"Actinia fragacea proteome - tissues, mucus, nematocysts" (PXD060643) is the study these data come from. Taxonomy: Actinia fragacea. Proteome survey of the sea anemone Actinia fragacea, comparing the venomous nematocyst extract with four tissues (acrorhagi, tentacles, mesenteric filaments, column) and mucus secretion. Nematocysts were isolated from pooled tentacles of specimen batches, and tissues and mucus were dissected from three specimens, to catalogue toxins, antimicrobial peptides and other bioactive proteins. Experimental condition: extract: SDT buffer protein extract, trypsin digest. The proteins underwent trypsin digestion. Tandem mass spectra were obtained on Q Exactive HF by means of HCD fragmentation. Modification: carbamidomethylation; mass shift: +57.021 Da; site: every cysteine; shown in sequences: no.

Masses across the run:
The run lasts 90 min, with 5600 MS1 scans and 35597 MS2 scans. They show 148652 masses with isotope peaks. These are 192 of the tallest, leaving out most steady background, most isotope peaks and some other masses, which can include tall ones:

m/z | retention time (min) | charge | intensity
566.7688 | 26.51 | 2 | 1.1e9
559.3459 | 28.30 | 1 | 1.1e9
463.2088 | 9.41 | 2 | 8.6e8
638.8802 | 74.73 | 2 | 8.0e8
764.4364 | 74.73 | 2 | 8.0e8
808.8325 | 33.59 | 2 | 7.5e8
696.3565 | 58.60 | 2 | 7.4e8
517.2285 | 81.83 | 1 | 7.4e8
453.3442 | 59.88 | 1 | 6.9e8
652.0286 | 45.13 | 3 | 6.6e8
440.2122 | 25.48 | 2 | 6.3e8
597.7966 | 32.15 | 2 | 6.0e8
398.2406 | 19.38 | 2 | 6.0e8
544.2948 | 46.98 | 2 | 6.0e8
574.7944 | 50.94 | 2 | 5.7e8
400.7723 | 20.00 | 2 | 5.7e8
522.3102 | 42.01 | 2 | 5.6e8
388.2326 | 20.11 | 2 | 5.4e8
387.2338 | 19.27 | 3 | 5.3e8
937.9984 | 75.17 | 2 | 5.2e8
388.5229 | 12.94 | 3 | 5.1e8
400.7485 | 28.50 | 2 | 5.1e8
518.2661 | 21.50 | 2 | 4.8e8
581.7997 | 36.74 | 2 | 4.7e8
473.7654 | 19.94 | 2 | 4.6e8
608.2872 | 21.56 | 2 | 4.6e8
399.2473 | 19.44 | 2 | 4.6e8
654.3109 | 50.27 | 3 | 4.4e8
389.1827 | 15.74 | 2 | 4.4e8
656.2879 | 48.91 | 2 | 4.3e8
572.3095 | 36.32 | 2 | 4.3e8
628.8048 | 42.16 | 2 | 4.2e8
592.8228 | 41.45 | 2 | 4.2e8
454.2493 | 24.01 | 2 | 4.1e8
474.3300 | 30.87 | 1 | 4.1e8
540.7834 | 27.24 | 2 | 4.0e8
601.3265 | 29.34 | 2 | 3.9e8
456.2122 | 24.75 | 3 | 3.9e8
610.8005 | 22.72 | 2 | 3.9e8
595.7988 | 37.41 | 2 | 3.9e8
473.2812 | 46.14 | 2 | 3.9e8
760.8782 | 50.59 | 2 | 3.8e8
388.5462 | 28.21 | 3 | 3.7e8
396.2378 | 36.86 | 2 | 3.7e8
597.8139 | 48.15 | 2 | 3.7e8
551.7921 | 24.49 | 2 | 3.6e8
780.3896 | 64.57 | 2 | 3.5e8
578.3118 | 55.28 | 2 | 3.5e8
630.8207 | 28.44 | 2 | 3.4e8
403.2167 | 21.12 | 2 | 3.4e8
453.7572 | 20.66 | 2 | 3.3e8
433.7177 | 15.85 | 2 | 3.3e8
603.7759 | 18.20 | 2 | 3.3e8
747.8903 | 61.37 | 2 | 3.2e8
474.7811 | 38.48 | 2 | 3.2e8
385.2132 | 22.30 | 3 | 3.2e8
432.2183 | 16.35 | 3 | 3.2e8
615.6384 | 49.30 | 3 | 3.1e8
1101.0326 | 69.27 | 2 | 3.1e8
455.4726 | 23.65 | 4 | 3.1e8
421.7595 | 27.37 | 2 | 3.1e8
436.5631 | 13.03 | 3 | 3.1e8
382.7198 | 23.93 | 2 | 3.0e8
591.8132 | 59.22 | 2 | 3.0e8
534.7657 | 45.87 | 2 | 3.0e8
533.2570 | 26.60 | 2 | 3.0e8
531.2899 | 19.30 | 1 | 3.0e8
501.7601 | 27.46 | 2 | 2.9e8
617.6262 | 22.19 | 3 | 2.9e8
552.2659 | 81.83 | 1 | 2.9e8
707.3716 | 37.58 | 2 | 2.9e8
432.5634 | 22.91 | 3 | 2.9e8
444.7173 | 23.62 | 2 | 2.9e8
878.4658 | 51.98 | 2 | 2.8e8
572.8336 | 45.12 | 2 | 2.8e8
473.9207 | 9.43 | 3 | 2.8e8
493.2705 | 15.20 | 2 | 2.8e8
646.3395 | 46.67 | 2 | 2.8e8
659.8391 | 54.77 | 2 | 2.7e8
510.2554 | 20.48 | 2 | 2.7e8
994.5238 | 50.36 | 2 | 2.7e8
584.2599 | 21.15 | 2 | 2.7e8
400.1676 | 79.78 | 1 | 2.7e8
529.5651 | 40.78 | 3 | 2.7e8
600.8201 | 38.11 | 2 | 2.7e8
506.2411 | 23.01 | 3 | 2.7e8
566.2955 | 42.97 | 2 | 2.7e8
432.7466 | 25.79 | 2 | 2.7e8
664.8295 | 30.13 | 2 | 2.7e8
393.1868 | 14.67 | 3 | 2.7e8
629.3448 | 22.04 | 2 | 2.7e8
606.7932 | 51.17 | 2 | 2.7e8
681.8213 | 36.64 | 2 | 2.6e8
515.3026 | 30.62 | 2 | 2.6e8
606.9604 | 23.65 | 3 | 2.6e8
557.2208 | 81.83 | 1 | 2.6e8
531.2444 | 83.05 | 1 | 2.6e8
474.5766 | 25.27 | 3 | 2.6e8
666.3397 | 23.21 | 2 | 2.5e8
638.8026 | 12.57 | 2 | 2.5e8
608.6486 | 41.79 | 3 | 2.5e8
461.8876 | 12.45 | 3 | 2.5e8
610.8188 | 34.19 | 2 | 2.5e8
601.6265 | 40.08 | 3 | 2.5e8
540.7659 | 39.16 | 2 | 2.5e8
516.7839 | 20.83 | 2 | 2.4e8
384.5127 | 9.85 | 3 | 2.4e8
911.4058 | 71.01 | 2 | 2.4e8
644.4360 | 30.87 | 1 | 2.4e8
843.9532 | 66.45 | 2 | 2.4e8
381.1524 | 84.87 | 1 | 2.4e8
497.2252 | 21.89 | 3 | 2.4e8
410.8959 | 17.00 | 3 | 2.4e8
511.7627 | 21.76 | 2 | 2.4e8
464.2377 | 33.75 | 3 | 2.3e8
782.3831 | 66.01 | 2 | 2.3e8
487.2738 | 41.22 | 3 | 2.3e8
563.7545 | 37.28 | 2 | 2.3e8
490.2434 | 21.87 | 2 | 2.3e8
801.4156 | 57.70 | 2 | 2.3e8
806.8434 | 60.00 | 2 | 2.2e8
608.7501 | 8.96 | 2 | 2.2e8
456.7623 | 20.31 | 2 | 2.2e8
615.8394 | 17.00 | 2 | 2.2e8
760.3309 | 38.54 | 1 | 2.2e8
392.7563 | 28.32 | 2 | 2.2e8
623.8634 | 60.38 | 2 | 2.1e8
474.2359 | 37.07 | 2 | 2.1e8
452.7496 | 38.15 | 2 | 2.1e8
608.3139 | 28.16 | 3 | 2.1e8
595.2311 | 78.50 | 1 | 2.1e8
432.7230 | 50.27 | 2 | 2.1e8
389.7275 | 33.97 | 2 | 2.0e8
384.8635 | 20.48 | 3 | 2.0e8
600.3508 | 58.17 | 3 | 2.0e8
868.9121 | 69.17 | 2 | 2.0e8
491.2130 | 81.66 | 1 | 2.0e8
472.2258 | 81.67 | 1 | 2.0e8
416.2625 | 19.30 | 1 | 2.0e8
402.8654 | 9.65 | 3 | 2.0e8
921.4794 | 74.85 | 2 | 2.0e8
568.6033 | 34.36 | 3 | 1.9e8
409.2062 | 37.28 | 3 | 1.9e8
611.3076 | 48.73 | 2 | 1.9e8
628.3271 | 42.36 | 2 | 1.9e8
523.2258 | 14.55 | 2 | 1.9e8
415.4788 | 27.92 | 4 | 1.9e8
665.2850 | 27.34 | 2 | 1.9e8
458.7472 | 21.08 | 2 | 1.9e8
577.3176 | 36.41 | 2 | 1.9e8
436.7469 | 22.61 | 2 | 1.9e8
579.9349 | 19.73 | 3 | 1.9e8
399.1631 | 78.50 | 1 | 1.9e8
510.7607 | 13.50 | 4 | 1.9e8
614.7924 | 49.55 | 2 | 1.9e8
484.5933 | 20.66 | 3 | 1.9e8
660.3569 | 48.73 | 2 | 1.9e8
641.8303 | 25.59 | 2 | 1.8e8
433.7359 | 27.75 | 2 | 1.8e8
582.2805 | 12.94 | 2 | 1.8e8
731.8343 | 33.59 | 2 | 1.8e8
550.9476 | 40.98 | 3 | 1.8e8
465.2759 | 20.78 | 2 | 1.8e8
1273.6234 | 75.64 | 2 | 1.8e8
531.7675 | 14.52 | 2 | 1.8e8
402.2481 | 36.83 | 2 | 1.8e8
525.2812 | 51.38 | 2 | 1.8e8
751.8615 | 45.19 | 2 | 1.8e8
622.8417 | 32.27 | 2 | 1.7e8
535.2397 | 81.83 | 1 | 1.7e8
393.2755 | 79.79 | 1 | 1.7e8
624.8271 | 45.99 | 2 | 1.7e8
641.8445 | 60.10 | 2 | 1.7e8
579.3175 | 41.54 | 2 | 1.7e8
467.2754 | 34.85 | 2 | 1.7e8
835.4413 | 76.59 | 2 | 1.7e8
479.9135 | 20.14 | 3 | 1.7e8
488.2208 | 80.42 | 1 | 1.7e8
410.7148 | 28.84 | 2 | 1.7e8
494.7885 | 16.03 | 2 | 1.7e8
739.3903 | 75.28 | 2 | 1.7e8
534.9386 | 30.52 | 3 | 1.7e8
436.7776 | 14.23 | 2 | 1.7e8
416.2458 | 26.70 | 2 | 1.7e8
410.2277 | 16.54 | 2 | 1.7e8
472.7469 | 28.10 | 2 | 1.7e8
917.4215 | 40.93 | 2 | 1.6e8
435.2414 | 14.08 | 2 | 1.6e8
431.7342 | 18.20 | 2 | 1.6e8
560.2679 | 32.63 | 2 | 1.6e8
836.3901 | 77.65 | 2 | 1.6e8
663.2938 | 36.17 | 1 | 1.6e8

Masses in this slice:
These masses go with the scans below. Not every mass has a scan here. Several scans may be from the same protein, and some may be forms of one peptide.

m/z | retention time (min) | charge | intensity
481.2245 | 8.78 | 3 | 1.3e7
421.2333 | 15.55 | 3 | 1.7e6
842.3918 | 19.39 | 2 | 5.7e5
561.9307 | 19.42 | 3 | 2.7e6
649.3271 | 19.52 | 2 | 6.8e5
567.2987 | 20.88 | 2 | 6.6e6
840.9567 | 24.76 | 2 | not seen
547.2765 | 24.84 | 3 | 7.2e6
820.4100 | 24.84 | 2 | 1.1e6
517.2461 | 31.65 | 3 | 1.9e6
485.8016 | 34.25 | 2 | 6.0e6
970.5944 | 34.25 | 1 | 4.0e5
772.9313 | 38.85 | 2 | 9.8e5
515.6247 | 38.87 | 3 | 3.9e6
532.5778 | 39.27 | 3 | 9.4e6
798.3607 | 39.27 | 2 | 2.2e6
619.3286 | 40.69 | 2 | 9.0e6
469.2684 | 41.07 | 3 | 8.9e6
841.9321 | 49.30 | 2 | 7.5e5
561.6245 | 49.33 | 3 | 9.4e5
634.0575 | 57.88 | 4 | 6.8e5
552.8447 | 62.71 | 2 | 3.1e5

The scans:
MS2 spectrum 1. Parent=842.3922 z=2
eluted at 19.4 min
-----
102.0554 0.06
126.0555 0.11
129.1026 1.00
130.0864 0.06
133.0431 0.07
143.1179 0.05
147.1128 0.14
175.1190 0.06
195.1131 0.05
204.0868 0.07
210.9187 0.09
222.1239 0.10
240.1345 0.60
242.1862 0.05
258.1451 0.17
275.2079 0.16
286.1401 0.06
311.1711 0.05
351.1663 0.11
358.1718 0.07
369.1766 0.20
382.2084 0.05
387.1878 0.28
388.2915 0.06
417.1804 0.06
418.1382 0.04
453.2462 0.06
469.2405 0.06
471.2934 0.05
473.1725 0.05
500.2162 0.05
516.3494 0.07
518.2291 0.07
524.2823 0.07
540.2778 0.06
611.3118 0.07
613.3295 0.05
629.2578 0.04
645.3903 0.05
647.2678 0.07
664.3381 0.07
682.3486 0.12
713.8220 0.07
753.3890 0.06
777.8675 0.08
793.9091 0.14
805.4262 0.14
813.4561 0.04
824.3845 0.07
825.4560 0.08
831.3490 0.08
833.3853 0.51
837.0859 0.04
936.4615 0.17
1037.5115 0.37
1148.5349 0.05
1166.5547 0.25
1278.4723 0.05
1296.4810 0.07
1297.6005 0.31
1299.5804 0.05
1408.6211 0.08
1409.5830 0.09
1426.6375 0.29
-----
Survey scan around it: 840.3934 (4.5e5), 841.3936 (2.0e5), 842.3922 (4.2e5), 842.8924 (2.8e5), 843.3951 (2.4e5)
Shortlist:
1. EKEMETMCEQLKK - very strong, 99%
Marked peaks:
129.1026	y(1)-H2O
240.1345	b(2)-H2O
833.3853	precursor-H2O++
1037.5115	y(8)
1297.6005	y(10)
1426.6375	y(11)
387.1878	b(3)
1166.5547	y(9)
369.1766	b(3)-H2O
936.4615	y(7)
258.1451	b(2)
275.2079	y(2)
805.4262	y(6)
147.1128	y(1)
1409.5830	b(11)
777.8675	y(12)++
1408.6211	y(11)-H2O
516.3494	y(4)
713.8220	y(11)++
1296.4810	b(10)
133.0431	imm. C(cam)
518.2291	b(4)
647.2678	b(5)
388.2915	y(3)
130.0864	y(1)-NH3
102.0554	a(1)
645.3903	y(5)
1278.4723	b(10)-H2O
242.1862	int. LK
1148.5349	y(9)-H2O
500.2162	b(4)-H2O
418.1382	int. CEQ
629.2578	b(5)-H2O

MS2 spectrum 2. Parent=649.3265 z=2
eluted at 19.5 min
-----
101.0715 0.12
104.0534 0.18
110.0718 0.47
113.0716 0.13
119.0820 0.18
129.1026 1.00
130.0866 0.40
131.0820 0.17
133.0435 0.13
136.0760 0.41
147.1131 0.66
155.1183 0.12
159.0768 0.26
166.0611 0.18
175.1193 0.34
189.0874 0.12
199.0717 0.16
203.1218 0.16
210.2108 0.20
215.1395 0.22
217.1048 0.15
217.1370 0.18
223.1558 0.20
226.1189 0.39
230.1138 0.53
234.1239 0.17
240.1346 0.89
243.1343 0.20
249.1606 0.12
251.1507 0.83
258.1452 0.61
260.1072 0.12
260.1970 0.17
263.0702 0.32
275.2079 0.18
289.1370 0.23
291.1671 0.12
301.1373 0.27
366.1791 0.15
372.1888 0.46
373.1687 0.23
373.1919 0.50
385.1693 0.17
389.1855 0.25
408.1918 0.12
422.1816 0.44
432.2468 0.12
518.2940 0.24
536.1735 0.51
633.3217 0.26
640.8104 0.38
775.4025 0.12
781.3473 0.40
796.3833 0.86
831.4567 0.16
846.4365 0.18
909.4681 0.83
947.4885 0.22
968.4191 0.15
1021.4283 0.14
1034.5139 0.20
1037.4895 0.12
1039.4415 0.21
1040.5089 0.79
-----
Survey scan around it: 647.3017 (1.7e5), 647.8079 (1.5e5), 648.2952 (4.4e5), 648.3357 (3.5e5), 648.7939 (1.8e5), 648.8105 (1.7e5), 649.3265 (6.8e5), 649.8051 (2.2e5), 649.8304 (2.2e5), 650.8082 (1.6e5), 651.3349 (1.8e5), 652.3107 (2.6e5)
Shortlist:
1. ASVMLYDNEKK - very strong, 99%
Marked peaks:
129.1026	y(1)-H2O
240.1346	b(3)-H2O
796.3833	y(6)
909.4681	y(7)
1040.5089	y(8)
147.1131	y(1)
258.1452	b(3)
372.1888	int. NEK
136.0760	imm. Y
130.0866	y(1)-NH3
640.8104	precursor-NH3++
633.3217	y(5)
159.0768	b(2)
389.1855	b(4)
518.2940	y(4)
104.0534	imm. M
275.2079	y(2)
131.0820	a(2)

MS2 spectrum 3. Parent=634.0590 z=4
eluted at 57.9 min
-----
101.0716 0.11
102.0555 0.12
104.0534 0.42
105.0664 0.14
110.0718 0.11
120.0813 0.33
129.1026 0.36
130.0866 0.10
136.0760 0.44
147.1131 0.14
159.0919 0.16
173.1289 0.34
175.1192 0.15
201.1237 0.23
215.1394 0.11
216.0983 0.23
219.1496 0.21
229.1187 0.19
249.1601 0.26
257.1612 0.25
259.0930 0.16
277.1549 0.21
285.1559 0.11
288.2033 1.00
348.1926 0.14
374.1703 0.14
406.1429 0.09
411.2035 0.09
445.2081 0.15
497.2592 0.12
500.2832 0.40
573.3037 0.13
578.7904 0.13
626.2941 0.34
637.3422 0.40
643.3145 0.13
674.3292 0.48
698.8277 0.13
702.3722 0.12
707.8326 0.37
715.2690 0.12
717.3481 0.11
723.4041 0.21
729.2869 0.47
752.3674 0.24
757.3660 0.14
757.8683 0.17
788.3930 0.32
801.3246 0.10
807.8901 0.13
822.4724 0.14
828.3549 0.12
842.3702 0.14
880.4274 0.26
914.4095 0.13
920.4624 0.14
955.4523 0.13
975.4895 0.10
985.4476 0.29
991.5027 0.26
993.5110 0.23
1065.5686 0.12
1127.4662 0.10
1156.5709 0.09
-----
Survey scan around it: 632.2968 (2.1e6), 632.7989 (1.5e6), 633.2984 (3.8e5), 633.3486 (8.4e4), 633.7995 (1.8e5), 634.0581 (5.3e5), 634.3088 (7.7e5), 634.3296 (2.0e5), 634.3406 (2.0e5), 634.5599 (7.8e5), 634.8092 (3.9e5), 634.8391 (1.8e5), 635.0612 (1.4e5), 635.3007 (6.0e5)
Shortlist:
1. SQKPFEAMTVEEYLQDHPDLR - very strong, 99%
Marked peaks:
288.2033	y(2)
136.0760	imm. Y
104.0534	imm. M
637.3422	y(5)
500.2832	y(4)
707.8326	y(11)++
173.1289	int. TV-CO
120.0813	imm. F
788.3930	b(7)
880.4274	y(7)
249.1601	int. YL-CO
257.1612	int. QK
752.3674	y(6)
216.0983	b(2)
993.5110	y(8)
201.1237	int. TV
277.1549	int. YL
229.1187	int. VE
757.8683	y(12)++ M+1
259.0930	int. EE
175.1192	y(1)
445.2081	int. PFEA
757.3660	y(12)++
374.1703	int. PFE
578.7904	y(9)++
698.8277	y(11)-H2O++
643.3145	y(10)++
807.8901	y(13)++
102.0555	imm. E
497.2592	y(8)++
110.0718	imm. H
101.0716	imm. Q
1156.5709	y(9)

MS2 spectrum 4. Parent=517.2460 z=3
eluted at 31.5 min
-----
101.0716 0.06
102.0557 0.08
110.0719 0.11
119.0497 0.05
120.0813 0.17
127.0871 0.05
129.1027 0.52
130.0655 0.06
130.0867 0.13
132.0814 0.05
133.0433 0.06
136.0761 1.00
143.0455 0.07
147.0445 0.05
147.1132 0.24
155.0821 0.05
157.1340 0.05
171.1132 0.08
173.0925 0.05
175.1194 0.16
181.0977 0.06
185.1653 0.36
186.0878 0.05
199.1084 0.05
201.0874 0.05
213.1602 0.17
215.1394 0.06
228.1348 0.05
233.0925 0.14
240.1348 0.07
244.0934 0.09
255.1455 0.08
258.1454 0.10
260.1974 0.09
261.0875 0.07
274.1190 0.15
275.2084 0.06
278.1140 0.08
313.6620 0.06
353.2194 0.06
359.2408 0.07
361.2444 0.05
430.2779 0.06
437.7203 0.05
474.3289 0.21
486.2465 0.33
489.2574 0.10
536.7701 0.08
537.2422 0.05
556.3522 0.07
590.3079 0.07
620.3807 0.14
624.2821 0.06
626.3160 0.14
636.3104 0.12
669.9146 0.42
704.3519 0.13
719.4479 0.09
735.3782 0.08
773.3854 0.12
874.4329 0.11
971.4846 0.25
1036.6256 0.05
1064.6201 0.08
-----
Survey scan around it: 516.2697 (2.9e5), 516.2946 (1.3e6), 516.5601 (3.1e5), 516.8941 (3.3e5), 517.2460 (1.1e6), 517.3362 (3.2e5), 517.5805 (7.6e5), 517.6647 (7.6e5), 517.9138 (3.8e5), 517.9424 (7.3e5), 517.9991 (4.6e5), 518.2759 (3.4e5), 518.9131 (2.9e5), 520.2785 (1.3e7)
Shortlist:
1. YNEATPTFHQWR - very strong, 99%
Marked peaks:
136.0761	imm. Y
486.2465	y(7)++
971.4846	y(7)
120.0813	imm. F
175.1194	y(1)
626.3160	y(4)
773.3854	y(5)
110.0719	imm. H
874.4329	y(6)
489.2574	y(3)
278.1140	b(2)
102.0557	imm. E
536.7701	y(8)++
261.0875	b(2)-NH3
101.0716	imm. Q
313.6620	y(4)++
437.7203	y(6)++

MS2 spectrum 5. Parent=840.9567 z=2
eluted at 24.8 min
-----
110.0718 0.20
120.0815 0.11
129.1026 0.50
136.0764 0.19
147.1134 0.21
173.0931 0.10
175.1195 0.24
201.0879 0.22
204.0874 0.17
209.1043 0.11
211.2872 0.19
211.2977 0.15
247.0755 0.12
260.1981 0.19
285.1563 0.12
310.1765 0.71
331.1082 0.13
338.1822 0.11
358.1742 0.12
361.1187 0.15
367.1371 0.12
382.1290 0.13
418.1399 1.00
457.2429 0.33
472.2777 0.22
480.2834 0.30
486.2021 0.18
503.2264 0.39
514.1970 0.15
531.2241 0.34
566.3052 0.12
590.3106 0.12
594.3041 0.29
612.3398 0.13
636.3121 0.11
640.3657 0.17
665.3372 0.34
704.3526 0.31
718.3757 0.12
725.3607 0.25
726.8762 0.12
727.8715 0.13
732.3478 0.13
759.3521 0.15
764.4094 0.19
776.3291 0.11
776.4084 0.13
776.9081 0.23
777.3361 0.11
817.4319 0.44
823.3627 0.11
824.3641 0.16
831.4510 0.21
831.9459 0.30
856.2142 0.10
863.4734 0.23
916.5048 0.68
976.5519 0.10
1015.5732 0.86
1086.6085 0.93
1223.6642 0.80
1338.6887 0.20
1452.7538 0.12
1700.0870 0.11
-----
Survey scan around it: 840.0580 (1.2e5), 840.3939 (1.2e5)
Shortlist:
1. KVNDHAVVINCALAR isolated at M+1 - very strong, 99%
Marked peaks:
1086.6085	y(10)
1015.5732	y(9)
1223.6642	y(11)
916.5048	y(8)
817.4319	y(7)
665.3372	b(6)
457.2429	b(4)
704.3526	y(6)
831.9459	precursor-NH3++
594.3041	b(5)
175.1195	y(1)
776.9081	y(14)++ M+1
863.4734	b(8)
831.4510	precursor-H2O++
110.0718	imm. H
1338.6887	y(12)
764.4094	b(7)
612.3398	y(11)++
776.4084	y(14)++
726.8762	y(13)++
367.1371	int. NDH
590.3106	y(5)
1452.7538	y(13)
566.3052	a(5)
209.1043	int. HA
976.5519	b(9)

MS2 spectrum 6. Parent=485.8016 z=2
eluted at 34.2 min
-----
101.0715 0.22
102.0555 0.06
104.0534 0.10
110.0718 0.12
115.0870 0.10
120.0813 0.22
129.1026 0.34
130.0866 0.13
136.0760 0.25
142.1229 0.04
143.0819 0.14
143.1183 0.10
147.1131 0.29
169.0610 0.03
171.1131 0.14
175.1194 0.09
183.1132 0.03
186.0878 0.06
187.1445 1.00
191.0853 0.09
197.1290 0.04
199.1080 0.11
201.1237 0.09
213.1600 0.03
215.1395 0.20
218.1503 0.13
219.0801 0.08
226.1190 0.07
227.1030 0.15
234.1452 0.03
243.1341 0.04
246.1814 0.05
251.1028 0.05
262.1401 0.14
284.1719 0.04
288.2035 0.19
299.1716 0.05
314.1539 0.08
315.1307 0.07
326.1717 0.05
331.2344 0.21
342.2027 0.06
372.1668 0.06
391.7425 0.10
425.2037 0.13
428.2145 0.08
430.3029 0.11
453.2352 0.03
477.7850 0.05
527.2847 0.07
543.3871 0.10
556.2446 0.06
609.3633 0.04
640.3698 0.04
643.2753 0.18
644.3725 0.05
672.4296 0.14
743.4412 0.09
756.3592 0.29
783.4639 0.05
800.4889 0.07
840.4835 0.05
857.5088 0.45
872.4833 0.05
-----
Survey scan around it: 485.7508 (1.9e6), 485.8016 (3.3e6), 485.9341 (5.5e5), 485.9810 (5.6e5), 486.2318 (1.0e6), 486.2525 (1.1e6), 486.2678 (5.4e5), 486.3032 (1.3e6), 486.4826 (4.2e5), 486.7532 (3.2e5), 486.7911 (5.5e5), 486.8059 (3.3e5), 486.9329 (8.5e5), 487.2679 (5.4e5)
Shortlist:
1. IGQELVLAK - very strong, 99%
Marked peaks:
857.5088	y(8)
129.1026	y(1)-H2O
147.1131	y(1)
101.0715	imm. Q
331.2344	y(3)
171.1131	b(2)
672.4296	y(6)
218.1503	y(2)
130.0866	y(1)-NH3
430.3029	y(4)
143.1183	a(2)
391.7425	y(7)-H2O++
543.3871	y(5)
201.1237	y(2)-NH3
428.2145	b(4)
800.4889	y(7)
315.1307	int. GQE
102.0555	imm. E
342.2027	int. ELV
840.4835	y(8)-NH3
299.1716	b(3)
783.4639	y(7)-NH3
640.3698	b(6)

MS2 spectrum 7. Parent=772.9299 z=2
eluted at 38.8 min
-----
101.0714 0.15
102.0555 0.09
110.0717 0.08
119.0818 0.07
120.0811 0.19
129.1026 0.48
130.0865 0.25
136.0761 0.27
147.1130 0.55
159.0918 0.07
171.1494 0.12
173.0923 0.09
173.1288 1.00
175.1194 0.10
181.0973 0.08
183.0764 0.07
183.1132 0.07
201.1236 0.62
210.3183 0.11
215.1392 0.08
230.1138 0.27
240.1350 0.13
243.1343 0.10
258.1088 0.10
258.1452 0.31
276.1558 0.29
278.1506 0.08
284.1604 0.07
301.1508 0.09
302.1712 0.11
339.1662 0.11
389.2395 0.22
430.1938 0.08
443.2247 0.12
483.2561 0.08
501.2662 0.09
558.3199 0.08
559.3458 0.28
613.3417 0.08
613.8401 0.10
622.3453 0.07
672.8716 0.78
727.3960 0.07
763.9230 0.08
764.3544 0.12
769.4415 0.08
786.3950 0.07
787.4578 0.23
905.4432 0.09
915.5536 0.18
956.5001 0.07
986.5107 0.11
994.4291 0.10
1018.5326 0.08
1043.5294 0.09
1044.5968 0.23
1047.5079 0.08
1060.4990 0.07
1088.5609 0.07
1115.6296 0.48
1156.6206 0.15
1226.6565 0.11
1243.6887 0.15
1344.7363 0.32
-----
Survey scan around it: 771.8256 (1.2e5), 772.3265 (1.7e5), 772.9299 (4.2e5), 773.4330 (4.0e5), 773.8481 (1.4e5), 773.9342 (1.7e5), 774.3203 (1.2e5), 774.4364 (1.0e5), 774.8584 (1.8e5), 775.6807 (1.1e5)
Shortlist:
1. TVTQAEKLDGLLEK - very strong, 99%
Marked peaks:
173.1288	a(2)
672.8716	y(12)++
201.1236	b(2)
147.1130	y(1)
1115.6296	y(10)
129.1026	y(1)-H2O
1344.7363	y(12)
258.1452	y(2)-H2O
276.1558	y(2)
559.3458	y(5)
230.1138	int. TQ
130.0865	y(1)-NH3
1044.5968	y(9)
787.4578	y(7)
389.2395	y(3)
915.5536	y(8)
1156.6206	b(11)
101.0714	imm. Q
1243.6887	y(11)
1226.6565	y(11)-NH3
986.5107	b(9)
302.1712	b(3)
243.1343	int. LE
613.8401	y(11)-NH3++
102.0555	imm. E
501.2662	b(5)
301.1508	int. TQA
1043.5294	b(10)
763.9230	precursor-H2O++
613.3417	y(11)-H2O++
483.2561	b(5)-H2O
215.1392	int. LE-CO
769.4415	y(7)-H2O
558.3199	y(10)++
430.1938	int. TQAE
622.3453	y(11)++
183.1132	b(2)-H2O
284.1604	b(3)-H2O

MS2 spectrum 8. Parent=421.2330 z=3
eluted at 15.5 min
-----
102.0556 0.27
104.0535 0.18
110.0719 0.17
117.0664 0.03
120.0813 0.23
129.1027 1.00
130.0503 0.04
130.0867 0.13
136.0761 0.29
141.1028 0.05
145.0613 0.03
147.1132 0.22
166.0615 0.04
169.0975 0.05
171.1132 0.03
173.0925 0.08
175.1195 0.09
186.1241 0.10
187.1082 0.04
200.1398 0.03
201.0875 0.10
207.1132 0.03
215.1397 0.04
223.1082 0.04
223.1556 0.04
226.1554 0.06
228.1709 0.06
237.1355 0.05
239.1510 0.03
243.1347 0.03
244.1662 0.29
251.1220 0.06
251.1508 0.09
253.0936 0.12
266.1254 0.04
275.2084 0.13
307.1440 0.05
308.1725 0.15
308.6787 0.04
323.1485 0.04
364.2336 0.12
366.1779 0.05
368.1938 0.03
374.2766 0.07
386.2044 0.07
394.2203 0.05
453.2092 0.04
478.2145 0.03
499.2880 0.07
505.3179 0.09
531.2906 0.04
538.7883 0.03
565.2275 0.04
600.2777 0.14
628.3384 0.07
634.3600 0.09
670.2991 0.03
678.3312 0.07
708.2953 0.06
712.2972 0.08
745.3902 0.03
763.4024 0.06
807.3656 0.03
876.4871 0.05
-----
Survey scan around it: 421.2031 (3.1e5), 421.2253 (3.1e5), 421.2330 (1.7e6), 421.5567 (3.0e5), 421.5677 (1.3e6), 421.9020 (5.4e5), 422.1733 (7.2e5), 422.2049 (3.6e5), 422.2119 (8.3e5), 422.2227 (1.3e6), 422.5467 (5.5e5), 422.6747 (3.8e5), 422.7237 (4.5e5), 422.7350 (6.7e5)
Shortlist:
1. GKAELEEMVKK - very strong, 99%
Marked peaks:
129.1027	y(1)-H2O
102.0556	imm. E
147.1132	y(1)
104.0535	imm. M
275.2084	y(2)
130.0867	y(1)-NH3
186.1241	b(2)
634.3600	y(5)
505.3179	y(4)
386.2044	b(4)
374.2766	y(3)
499.2880	b(5)
763.4024	y(6)
876.4871	y(7)
169.0975	b(2)-NH3
308.6787	y(5)-H2O++
368.1938	b(4)-H2O
745.3902	y(6)-H2O
239.1510	b(3)-H2O
538.7883	y(9)++

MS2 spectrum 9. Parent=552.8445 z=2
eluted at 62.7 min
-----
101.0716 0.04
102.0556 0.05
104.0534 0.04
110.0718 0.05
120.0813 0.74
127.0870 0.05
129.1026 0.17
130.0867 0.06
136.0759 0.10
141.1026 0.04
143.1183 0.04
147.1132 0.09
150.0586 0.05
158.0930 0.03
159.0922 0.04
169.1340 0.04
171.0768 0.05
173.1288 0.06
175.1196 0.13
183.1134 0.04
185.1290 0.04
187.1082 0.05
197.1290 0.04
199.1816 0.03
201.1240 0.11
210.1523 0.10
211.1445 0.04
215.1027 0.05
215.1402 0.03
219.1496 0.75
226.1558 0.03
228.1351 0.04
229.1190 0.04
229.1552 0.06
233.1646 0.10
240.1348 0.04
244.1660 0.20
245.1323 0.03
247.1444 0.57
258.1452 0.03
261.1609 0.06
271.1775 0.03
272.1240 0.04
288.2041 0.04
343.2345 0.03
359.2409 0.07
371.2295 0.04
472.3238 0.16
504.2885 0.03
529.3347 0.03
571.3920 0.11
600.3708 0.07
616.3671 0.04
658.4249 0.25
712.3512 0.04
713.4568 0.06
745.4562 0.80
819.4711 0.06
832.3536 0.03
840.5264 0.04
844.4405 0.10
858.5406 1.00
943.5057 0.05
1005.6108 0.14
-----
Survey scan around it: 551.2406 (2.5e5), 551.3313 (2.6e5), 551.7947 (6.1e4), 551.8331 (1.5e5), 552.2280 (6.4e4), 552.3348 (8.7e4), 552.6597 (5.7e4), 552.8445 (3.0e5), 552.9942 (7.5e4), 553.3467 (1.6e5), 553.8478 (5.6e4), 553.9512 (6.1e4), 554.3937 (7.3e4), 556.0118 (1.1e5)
Shortlist:
1. VFLSSVIALR - very strong, 99%
Marked peaks:
858.5406	y(8)
745.4562	y(7)
219.1496	a(2)
120.0813	imm. F
247.1444	b(2)
658.4249	y(6)
472.3238	y(4)
1005.6108	y(9)
175.1196	y(1)
571.3920	y(5)
201.1240	int. LS
233.1646	int. FL-CO
359.2409	y(3)
173.1288	int. LS-CO
261.1609	int. FL
187.1082	int. SV
185.1290	int. IA
371.2295	int. SVIA
840.5264	y(8)-H2O
183.1134	int. LS-H2O
288.2041	y(2)
271.1775	y(2)-NH3
158.0930	y(1)-NH3

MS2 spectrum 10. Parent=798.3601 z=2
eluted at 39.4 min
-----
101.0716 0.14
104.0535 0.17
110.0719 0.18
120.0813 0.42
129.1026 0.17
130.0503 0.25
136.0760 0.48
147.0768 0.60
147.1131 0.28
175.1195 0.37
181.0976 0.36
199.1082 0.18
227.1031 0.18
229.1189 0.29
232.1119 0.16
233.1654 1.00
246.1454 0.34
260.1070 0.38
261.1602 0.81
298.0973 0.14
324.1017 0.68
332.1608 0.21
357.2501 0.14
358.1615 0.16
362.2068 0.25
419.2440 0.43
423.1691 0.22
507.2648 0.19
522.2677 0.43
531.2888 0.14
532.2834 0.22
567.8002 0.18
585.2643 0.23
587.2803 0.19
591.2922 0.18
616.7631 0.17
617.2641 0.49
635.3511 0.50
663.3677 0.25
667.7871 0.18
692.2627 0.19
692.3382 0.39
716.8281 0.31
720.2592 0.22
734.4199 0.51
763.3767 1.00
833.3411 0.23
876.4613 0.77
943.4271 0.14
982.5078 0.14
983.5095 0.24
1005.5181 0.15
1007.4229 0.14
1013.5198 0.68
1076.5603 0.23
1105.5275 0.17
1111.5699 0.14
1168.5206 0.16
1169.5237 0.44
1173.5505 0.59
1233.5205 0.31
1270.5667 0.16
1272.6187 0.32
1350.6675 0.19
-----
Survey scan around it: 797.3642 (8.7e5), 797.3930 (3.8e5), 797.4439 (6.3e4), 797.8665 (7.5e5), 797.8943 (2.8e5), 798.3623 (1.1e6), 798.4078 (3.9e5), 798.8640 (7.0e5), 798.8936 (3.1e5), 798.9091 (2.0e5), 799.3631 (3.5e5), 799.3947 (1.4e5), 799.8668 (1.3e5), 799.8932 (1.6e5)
Shortlist:
1. YCVCHLATGDMLR - very strong, 99%
Marked peaks:
763.3767	y(7)
876.4613	y(8)
1013.5198	y(9)
324.1017	b(2)
1173.5505	y(10)
136.0760	imm. Y
419.2440	y(3)
692.3382	y(6)
175.1195	y(1)
1272.6187	y(11)
716.8281	y(12)++
833.3411	b(6)
423.1691	b(3)
720.2592	b(5)
692.2627	a(5)
587.2803	y(10)++
507.2648	y(9)++
110.0719	imm. H
591.2922	y(5)
104.0535	imm. M

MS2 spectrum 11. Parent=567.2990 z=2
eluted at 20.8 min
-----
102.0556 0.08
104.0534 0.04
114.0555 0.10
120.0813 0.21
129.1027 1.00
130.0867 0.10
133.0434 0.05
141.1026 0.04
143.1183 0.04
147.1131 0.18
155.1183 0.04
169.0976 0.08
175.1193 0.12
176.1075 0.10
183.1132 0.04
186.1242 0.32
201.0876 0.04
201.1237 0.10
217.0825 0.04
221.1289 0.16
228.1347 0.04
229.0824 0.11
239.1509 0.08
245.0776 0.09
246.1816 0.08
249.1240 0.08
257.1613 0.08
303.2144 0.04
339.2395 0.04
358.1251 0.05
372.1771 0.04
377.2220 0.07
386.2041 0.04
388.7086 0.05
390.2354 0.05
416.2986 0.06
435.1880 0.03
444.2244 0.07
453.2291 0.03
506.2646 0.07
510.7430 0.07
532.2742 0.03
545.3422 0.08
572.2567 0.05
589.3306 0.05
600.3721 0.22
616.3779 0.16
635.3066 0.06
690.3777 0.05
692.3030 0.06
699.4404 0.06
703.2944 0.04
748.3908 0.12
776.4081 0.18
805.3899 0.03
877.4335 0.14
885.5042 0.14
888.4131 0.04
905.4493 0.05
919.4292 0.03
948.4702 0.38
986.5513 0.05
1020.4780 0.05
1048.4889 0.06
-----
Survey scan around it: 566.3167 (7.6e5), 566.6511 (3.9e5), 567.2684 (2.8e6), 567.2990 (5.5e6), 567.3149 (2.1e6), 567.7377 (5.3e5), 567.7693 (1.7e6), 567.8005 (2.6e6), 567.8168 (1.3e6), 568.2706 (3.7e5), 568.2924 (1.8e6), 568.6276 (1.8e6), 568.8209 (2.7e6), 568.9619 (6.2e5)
Compared with scan 8, the neutral mass is about 128.09 Da lighter. The peaks in common include scan 8's b(2), b(4) and y(1). Shifted by that mass: scan 8's y(3) to 246.1816 (y(2) here), y(4) to 377.2220 (y(3) here), y(5) to 506.2646 (y(4) here), y(6) to 635.3066 (y(5) here), y(7) to 748.3908 (y(6) here).
Shortlist:
1. GKAELEEMVK - very strong, 99%
Marked peaks:
129.1027	y(1)-H2O
948.4702	y(8)
186.1242	b(2)
147.1131	y(1)
877.4335	y(7)
748.3908	y(6)
130.0867	y(1)-NH3
239.1509	b(3)-H2O
102.0556	imm. E
169.0976	b(2)-NH3
246.1816	y(2)
257.1613	b(3)
377.2220	y(3)
506.2646	y(4)
635.3066	y(5)
372.1771	int. ELE
888.4131	b(8)
104.0534	imm. M
386.2041	b(4)

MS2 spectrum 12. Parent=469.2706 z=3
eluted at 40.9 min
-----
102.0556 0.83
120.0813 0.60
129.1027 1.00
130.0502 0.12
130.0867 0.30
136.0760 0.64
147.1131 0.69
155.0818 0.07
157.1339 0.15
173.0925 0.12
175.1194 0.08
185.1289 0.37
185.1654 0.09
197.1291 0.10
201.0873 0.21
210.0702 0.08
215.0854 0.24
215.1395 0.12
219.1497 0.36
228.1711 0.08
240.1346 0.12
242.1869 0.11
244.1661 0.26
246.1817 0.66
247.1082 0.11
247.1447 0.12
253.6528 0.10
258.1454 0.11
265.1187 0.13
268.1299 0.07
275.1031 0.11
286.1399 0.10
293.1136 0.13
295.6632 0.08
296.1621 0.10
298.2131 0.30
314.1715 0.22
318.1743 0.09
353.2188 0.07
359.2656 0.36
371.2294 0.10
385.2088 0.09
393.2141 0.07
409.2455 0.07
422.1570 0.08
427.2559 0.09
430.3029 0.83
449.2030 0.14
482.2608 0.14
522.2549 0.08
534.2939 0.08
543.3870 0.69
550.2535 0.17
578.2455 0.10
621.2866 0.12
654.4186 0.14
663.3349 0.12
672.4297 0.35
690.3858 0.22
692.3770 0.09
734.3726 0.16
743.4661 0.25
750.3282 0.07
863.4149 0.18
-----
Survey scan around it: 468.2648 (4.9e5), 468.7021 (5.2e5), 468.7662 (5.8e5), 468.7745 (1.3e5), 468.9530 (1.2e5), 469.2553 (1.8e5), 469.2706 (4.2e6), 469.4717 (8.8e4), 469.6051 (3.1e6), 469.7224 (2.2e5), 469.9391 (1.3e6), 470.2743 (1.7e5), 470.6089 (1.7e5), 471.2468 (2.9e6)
Shortlist:
1. IKEYEAELALVK - very strong, 99%
Marked peaks:
129.1027	y(1)-H2O
430.3029	y(4)
102.0556	imm. E
147.1131	y(1)
543.3870	y(5)
246.1817	y(2)
136.0760	imm. Y
185.1289	int. LA
359.2656	y(3)
672.4297	y(6)
130.0867	y(1)-NH3
298.2131	int. LAL
743.4661	y(7)
314.1715	int. AEL
201.0873	int. EA
863.4149	b(7)
550.2535	int. KEYE
734.3726	b(6)
157.1339	int. LA-CO
654.4186	y(6)-H2O
293.1136	int. EY
265.1187	int. EY-CO
173.0925	int. EA-CO
663.3349	b(5)
240.1346	int. KE-H2O
258.1454	int. KE
275.1031	int. EY-H2O
242.1869	b(2)
371.2294	b(3)
296.1621	int. AEL-H2O
427.2559	int. ELAL
385.2088	int. AELA
228.1711	y(2)-H2O
422.1570	int. EYE
534.2939	b(4)
353.2188	b(3)-H2O

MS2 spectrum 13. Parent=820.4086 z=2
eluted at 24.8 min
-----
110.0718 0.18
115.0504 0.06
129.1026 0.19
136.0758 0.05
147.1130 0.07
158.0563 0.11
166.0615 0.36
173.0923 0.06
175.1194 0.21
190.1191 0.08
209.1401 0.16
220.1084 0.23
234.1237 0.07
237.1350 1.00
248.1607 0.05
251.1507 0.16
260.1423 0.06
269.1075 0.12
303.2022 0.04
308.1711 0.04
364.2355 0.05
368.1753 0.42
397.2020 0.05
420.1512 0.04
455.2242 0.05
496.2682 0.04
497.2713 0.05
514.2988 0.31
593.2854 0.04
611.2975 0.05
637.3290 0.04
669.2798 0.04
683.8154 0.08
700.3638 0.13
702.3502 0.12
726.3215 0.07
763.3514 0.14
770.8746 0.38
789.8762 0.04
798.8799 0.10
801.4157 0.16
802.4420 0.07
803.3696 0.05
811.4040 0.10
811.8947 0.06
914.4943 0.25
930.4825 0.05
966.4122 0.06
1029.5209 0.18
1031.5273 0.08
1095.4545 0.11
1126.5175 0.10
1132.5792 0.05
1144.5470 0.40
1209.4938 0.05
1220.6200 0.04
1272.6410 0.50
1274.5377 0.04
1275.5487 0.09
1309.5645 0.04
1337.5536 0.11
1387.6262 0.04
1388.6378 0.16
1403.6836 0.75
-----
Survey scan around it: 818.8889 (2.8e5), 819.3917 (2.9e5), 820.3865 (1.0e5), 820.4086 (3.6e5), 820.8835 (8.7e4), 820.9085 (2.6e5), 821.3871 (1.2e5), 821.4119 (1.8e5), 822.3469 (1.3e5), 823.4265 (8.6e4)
Shortlist:
1. VHMKDDLTGEPLER - very strong, 99%
Marked peaks:
237.1350	b(2)
1403.6836	y(12)
1272.6410	y(11)
368.1753	b(3)
1144.5470	y(10)
770.8746	y(13)++
514.2988	y(4)
914.4943	y(8)
175.1194	y(1)
1029.5209	y(9)
110.0718	imm. H
209.1401	a(2)
801.4157	y(7)
700.3638	y(6)
269.1075	int. HM
702.3502	y(12)++
811.4040	precursor-H2O++
1126.5175	b(10)
726.3215	b(6)
811.8947	precursor-NH3++
260.1423	int. MK
497.2713	y(4)-NH3
611.2975	b(5)
397.2020	int. HMK
496.2682	b(4)
593.2854	b(5)-H2O

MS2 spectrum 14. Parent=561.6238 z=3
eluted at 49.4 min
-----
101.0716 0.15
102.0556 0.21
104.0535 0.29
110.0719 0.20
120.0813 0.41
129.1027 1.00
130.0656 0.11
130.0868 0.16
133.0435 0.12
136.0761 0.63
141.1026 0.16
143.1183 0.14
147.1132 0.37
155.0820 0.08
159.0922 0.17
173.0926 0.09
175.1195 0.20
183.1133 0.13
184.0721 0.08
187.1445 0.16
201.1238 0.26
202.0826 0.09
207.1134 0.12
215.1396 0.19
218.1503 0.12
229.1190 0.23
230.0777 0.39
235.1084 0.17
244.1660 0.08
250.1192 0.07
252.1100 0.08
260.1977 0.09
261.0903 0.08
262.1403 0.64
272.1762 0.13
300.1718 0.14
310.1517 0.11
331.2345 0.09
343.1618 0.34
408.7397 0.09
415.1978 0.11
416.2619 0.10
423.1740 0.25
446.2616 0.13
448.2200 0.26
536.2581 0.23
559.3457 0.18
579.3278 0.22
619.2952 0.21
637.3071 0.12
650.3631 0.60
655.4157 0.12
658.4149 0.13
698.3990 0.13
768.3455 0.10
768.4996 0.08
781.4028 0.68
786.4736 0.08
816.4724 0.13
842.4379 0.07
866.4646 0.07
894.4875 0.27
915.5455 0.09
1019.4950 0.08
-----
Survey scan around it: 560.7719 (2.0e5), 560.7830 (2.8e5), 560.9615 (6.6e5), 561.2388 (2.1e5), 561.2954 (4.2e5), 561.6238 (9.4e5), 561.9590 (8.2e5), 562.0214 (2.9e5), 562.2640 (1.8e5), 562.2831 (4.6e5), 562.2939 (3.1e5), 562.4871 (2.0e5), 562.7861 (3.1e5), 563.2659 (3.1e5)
Shortlist:
1. HNGNITMEQVIDIAK - very strong, 99%
Marked peaks:
129.1027	y(1)-H2O
147.1132	y(1)
104.0535	imm. M
201.1238	y(2)-NH3
423.1740	b(4)
536.2581	b(5)
102.0556	imm. E
110.0719	imm. H
559.3457	y(5)
130.0868	y(1)-NH3
101.0716	imm. Q
446.2616	y(4)
658.4149	y(6)
218.1503	y(2)
637.3071	b(6)
310.1517	b(6)-H2O++
768.3455	b(7)
331.2345	y(3)
252.1100	b(2)
786.4736	y(7)

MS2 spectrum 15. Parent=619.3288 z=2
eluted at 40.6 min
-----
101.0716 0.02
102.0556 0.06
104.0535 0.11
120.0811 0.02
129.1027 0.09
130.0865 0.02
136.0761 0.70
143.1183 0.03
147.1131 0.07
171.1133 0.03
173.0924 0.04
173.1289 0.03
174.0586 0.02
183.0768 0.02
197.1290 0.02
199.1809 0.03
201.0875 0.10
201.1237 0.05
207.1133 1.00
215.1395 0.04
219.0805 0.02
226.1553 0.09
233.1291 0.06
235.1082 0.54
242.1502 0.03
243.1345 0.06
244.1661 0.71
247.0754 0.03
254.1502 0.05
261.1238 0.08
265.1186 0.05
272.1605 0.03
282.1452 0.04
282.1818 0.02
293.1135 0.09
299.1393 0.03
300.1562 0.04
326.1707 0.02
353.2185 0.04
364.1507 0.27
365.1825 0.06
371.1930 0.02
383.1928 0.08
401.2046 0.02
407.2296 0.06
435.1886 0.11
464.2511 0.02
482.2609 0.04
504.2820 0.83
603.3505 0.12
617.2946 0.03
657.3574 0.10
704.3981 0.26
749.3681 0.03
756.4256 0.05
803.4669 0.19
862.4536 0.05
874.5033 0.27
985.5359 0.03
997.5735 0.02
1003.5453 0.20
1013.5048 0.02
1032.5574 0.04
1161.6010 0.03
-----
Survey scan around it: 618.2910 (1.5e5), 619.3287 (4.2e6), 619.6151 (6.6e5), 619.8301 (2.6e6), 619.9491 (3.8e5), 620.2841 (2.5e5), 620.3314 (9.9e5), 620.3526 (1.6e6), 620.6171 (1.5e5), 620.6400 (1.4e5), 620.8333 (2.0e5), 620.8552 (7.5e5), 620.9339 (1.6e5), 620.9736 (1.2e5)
Shortlist:
1. AYEAVTVPYPK - very strong, 99%
Marked peaks:
207.1133	a(2)
504.2820	y(4)
244.1661	y(2)
136.0761	imm. Y
235.1082	b(2)
364.1507	b(3)
874.5033	y(8)
704.3981	y(6)
1003.5453	y(9)
803.4669	y(7)
603.3505	y(5)
435.1886	b(4)
201.0875	int. EA
293.1135	int. YE
129.1027	y(1)-H2O
226.1553	y(2)-H2O
261.1238	int. PY
147.1131	y(1)
102.0556	imm. E
233.1291	int. PY-CO
407.2296	y(3)
265.1186	int. YE-CO
254.1502	int. AVT-H2O
201.1237	int. VT
300.1562	int. EAV
173.0924	int. EA-CO
282.1452	int. EAV-H2O
272.1605	int. AVT
173.1289	int. VT-CO
143.1183	int. AV-CO
985.5359	y(9)-H2O
617.2946	b(6)-H2O
171.1133	int. AV
401.2046	int. EAVT
197.1290	int. VP
130.0865	y(1)-NH3
183.0768	int. EA-H2O

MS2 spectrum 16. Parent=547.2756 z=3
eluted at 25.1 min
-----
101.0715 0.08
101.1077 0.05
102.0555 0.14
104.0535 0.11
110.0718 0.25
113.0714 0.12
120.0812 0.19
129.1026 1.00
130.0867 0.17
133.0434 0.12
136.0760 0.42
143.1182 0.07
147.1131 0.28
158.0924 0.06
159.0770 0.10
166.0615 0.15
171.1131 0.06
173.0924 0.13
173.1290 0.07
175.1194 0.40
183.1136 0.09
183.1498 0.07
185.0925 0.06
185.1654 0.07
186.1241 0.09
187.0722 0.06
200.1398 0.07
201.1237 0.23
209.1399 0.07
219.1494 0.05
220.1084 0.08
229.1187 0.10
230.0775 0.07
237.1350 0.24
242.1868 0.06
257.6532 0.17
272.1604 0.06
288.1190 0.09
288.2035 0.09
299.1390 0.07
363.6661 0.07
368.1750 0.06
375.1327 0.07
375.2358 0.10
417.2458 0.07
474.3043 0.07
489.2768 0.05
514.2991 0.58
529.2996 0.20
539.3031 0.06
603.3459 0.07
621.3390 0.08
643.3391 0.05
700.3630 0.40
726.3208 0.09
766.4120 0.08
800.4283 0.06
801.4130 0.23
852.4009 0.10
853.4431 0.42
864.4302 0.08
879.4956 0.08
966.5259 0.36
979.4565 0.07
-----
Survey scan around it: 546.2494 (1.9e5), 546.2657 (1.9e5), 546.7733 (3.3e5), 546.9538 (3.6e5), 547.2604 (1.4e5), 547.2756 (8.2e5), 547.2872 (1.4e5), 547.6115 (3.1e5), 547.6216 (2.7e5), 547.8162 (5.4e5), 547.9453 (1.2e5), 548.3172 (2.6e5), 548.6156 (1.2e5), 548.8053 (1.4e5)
The same neutral mass as scan 13, in a different charge state and at about the same time. Recurring here: scan 13's b(2), b(3), b(6), y(1), y(4), y(6) and y(7).
Shortlist:
1. VHMKDDLTGEPLER - very strong, 99%
Marked peaks:
514.2991	y(4)
700.3630	y(6)
175.1194	y(1)
110.0718	imm. H
237.1350	b(2)
801.4130	y(7)
257.6532	y(4)++
102.0555	imm. E
104.0535	imm. M
726.3208	b(6)
288.1190	int. TGE
363.6661	b(6)++
417.2458	y(3)
209.1399	a(2)
368.1750	b(3)
272.1604	int. LTG
158.0924	y(1)-NH3
643.3391	y(5)
101.1077	imm. K

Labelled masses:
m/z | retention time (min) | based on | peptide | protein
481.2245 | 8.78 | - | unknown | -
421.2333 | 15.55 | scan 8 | GKAELEEMVKK | Adenylate kinase (A0A6P8IJK9)
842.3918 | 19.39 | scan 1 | EKEMETMCEQLKK | ATP synthase subunit d, mitochondrial (A0A6P8ILQ7)
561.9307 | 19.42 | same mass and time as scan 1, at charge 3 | EKEMETMCEQLKK | ATP synthase subunit d, mitochondrial (A0A6P8ILQ7)
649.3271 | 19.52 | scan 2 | ASVMLYDNEKK | Protein enabled homolog isoform X1 (A0A6P8I757)
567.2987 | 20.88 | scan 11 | GKAELEEMVK | Adenylate kinase (A0A6P8IJK9)
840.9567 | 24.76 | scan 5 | KVNDHAVVINCALAR isolated at M+1 | Protein enabled homolog isoform X1 (A0A6P8I757)
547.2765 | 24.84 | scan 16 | VHMKDDLTGEPLER | Adenylate kinase (A0A6P8IJK9)
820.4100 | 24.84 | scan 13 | VHMKDDLTGEPLER | Adenylate kinase (A0A6P8IJK9)
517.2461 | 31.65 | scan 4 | YNEATPTFHQWR | Protein enabled homolog isoform X1 (A0A6P8I757)
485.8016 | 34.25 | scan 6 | IGQELVLAK | Charged multivesicular body protein 4b-like (A0A6P8IEC3)
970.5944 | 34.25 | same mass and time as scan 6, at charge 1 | IGQELVLAK | Charged multivesicular body protein 4b-like (A0A6P8IEC3)
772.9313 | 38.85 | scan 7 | TVTQAEKLDGLLEK | Adenylate kinase (A0A6P8IJK9)
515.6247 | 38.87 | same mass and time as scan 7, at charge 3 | TVTQAEKLDGLLEK | Adenylate kinase (A0A6P8IJK9)
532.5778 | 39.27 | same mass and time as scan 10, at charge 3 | YCVCHLATGDMLR | Adenylate kinase (A0A6P8IJK9)
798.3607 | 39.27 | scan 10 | YCVCHLATGDMLR | Adenylate kinase (A0A6P8IJK9)
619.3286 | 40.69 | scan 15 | AYEAVTVPYPK | ATP synthase subunit d, mitochondrial (A0A6P8ILQ7)
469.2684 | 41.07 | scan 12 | IKEYEAELALVK | ATP synthase subunit d, mitochondrial (A0A6P8ILQ7)
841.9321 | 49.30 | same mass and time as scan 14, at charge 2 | HNGNITMEQVIDIAK | Large ribosomal subunit protein uL11 (A0A6P8J5F6)
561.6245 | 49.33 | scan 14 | HNGNITMEQVIDIAK | Large ribosomal subunit protein uL11 (A0A6P8J5F6)
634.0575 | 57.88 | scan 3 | SQKPFEAMTVEEYLQDHPDLR | ATP synthase subunit d, mitochondrial (A0A6P8ILQ7)
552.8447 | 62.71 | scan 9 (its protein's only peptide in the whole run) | VFLSSVIALR | Polyadenylate-binding protein-interacting protein 1-like (A0A6P8IDI2) (rests on one peptide)

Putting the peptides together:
- Scans 1, 3, 12 and 15: 4 peptides of ATP synthase subunit d, mitochondrial (LOC116302693, A0A6P8ILQ7, Actinia tenebrosa). These scans cover residues 73-83, 94-106 and 112-144 of its 157 residues.
- Scans 2, 4 and 5: 3 peptides of Protein enabled homolog isoform X1 (LOC116299325, A0A6P8I757, Actinia tenebrosa). These scans cover residues 11-21, 52-66 and 70-81 of its 432 residues.
- Scans 7, 8, 10, 11, 13 and 16: 5 peptides of Adenylate kinase (LOC116301898, A0A6P8IJK9, Actinia tenebrosa). These scans cover residues 22-32, 63-75, 128-141 and 185-198 of its 263 residues.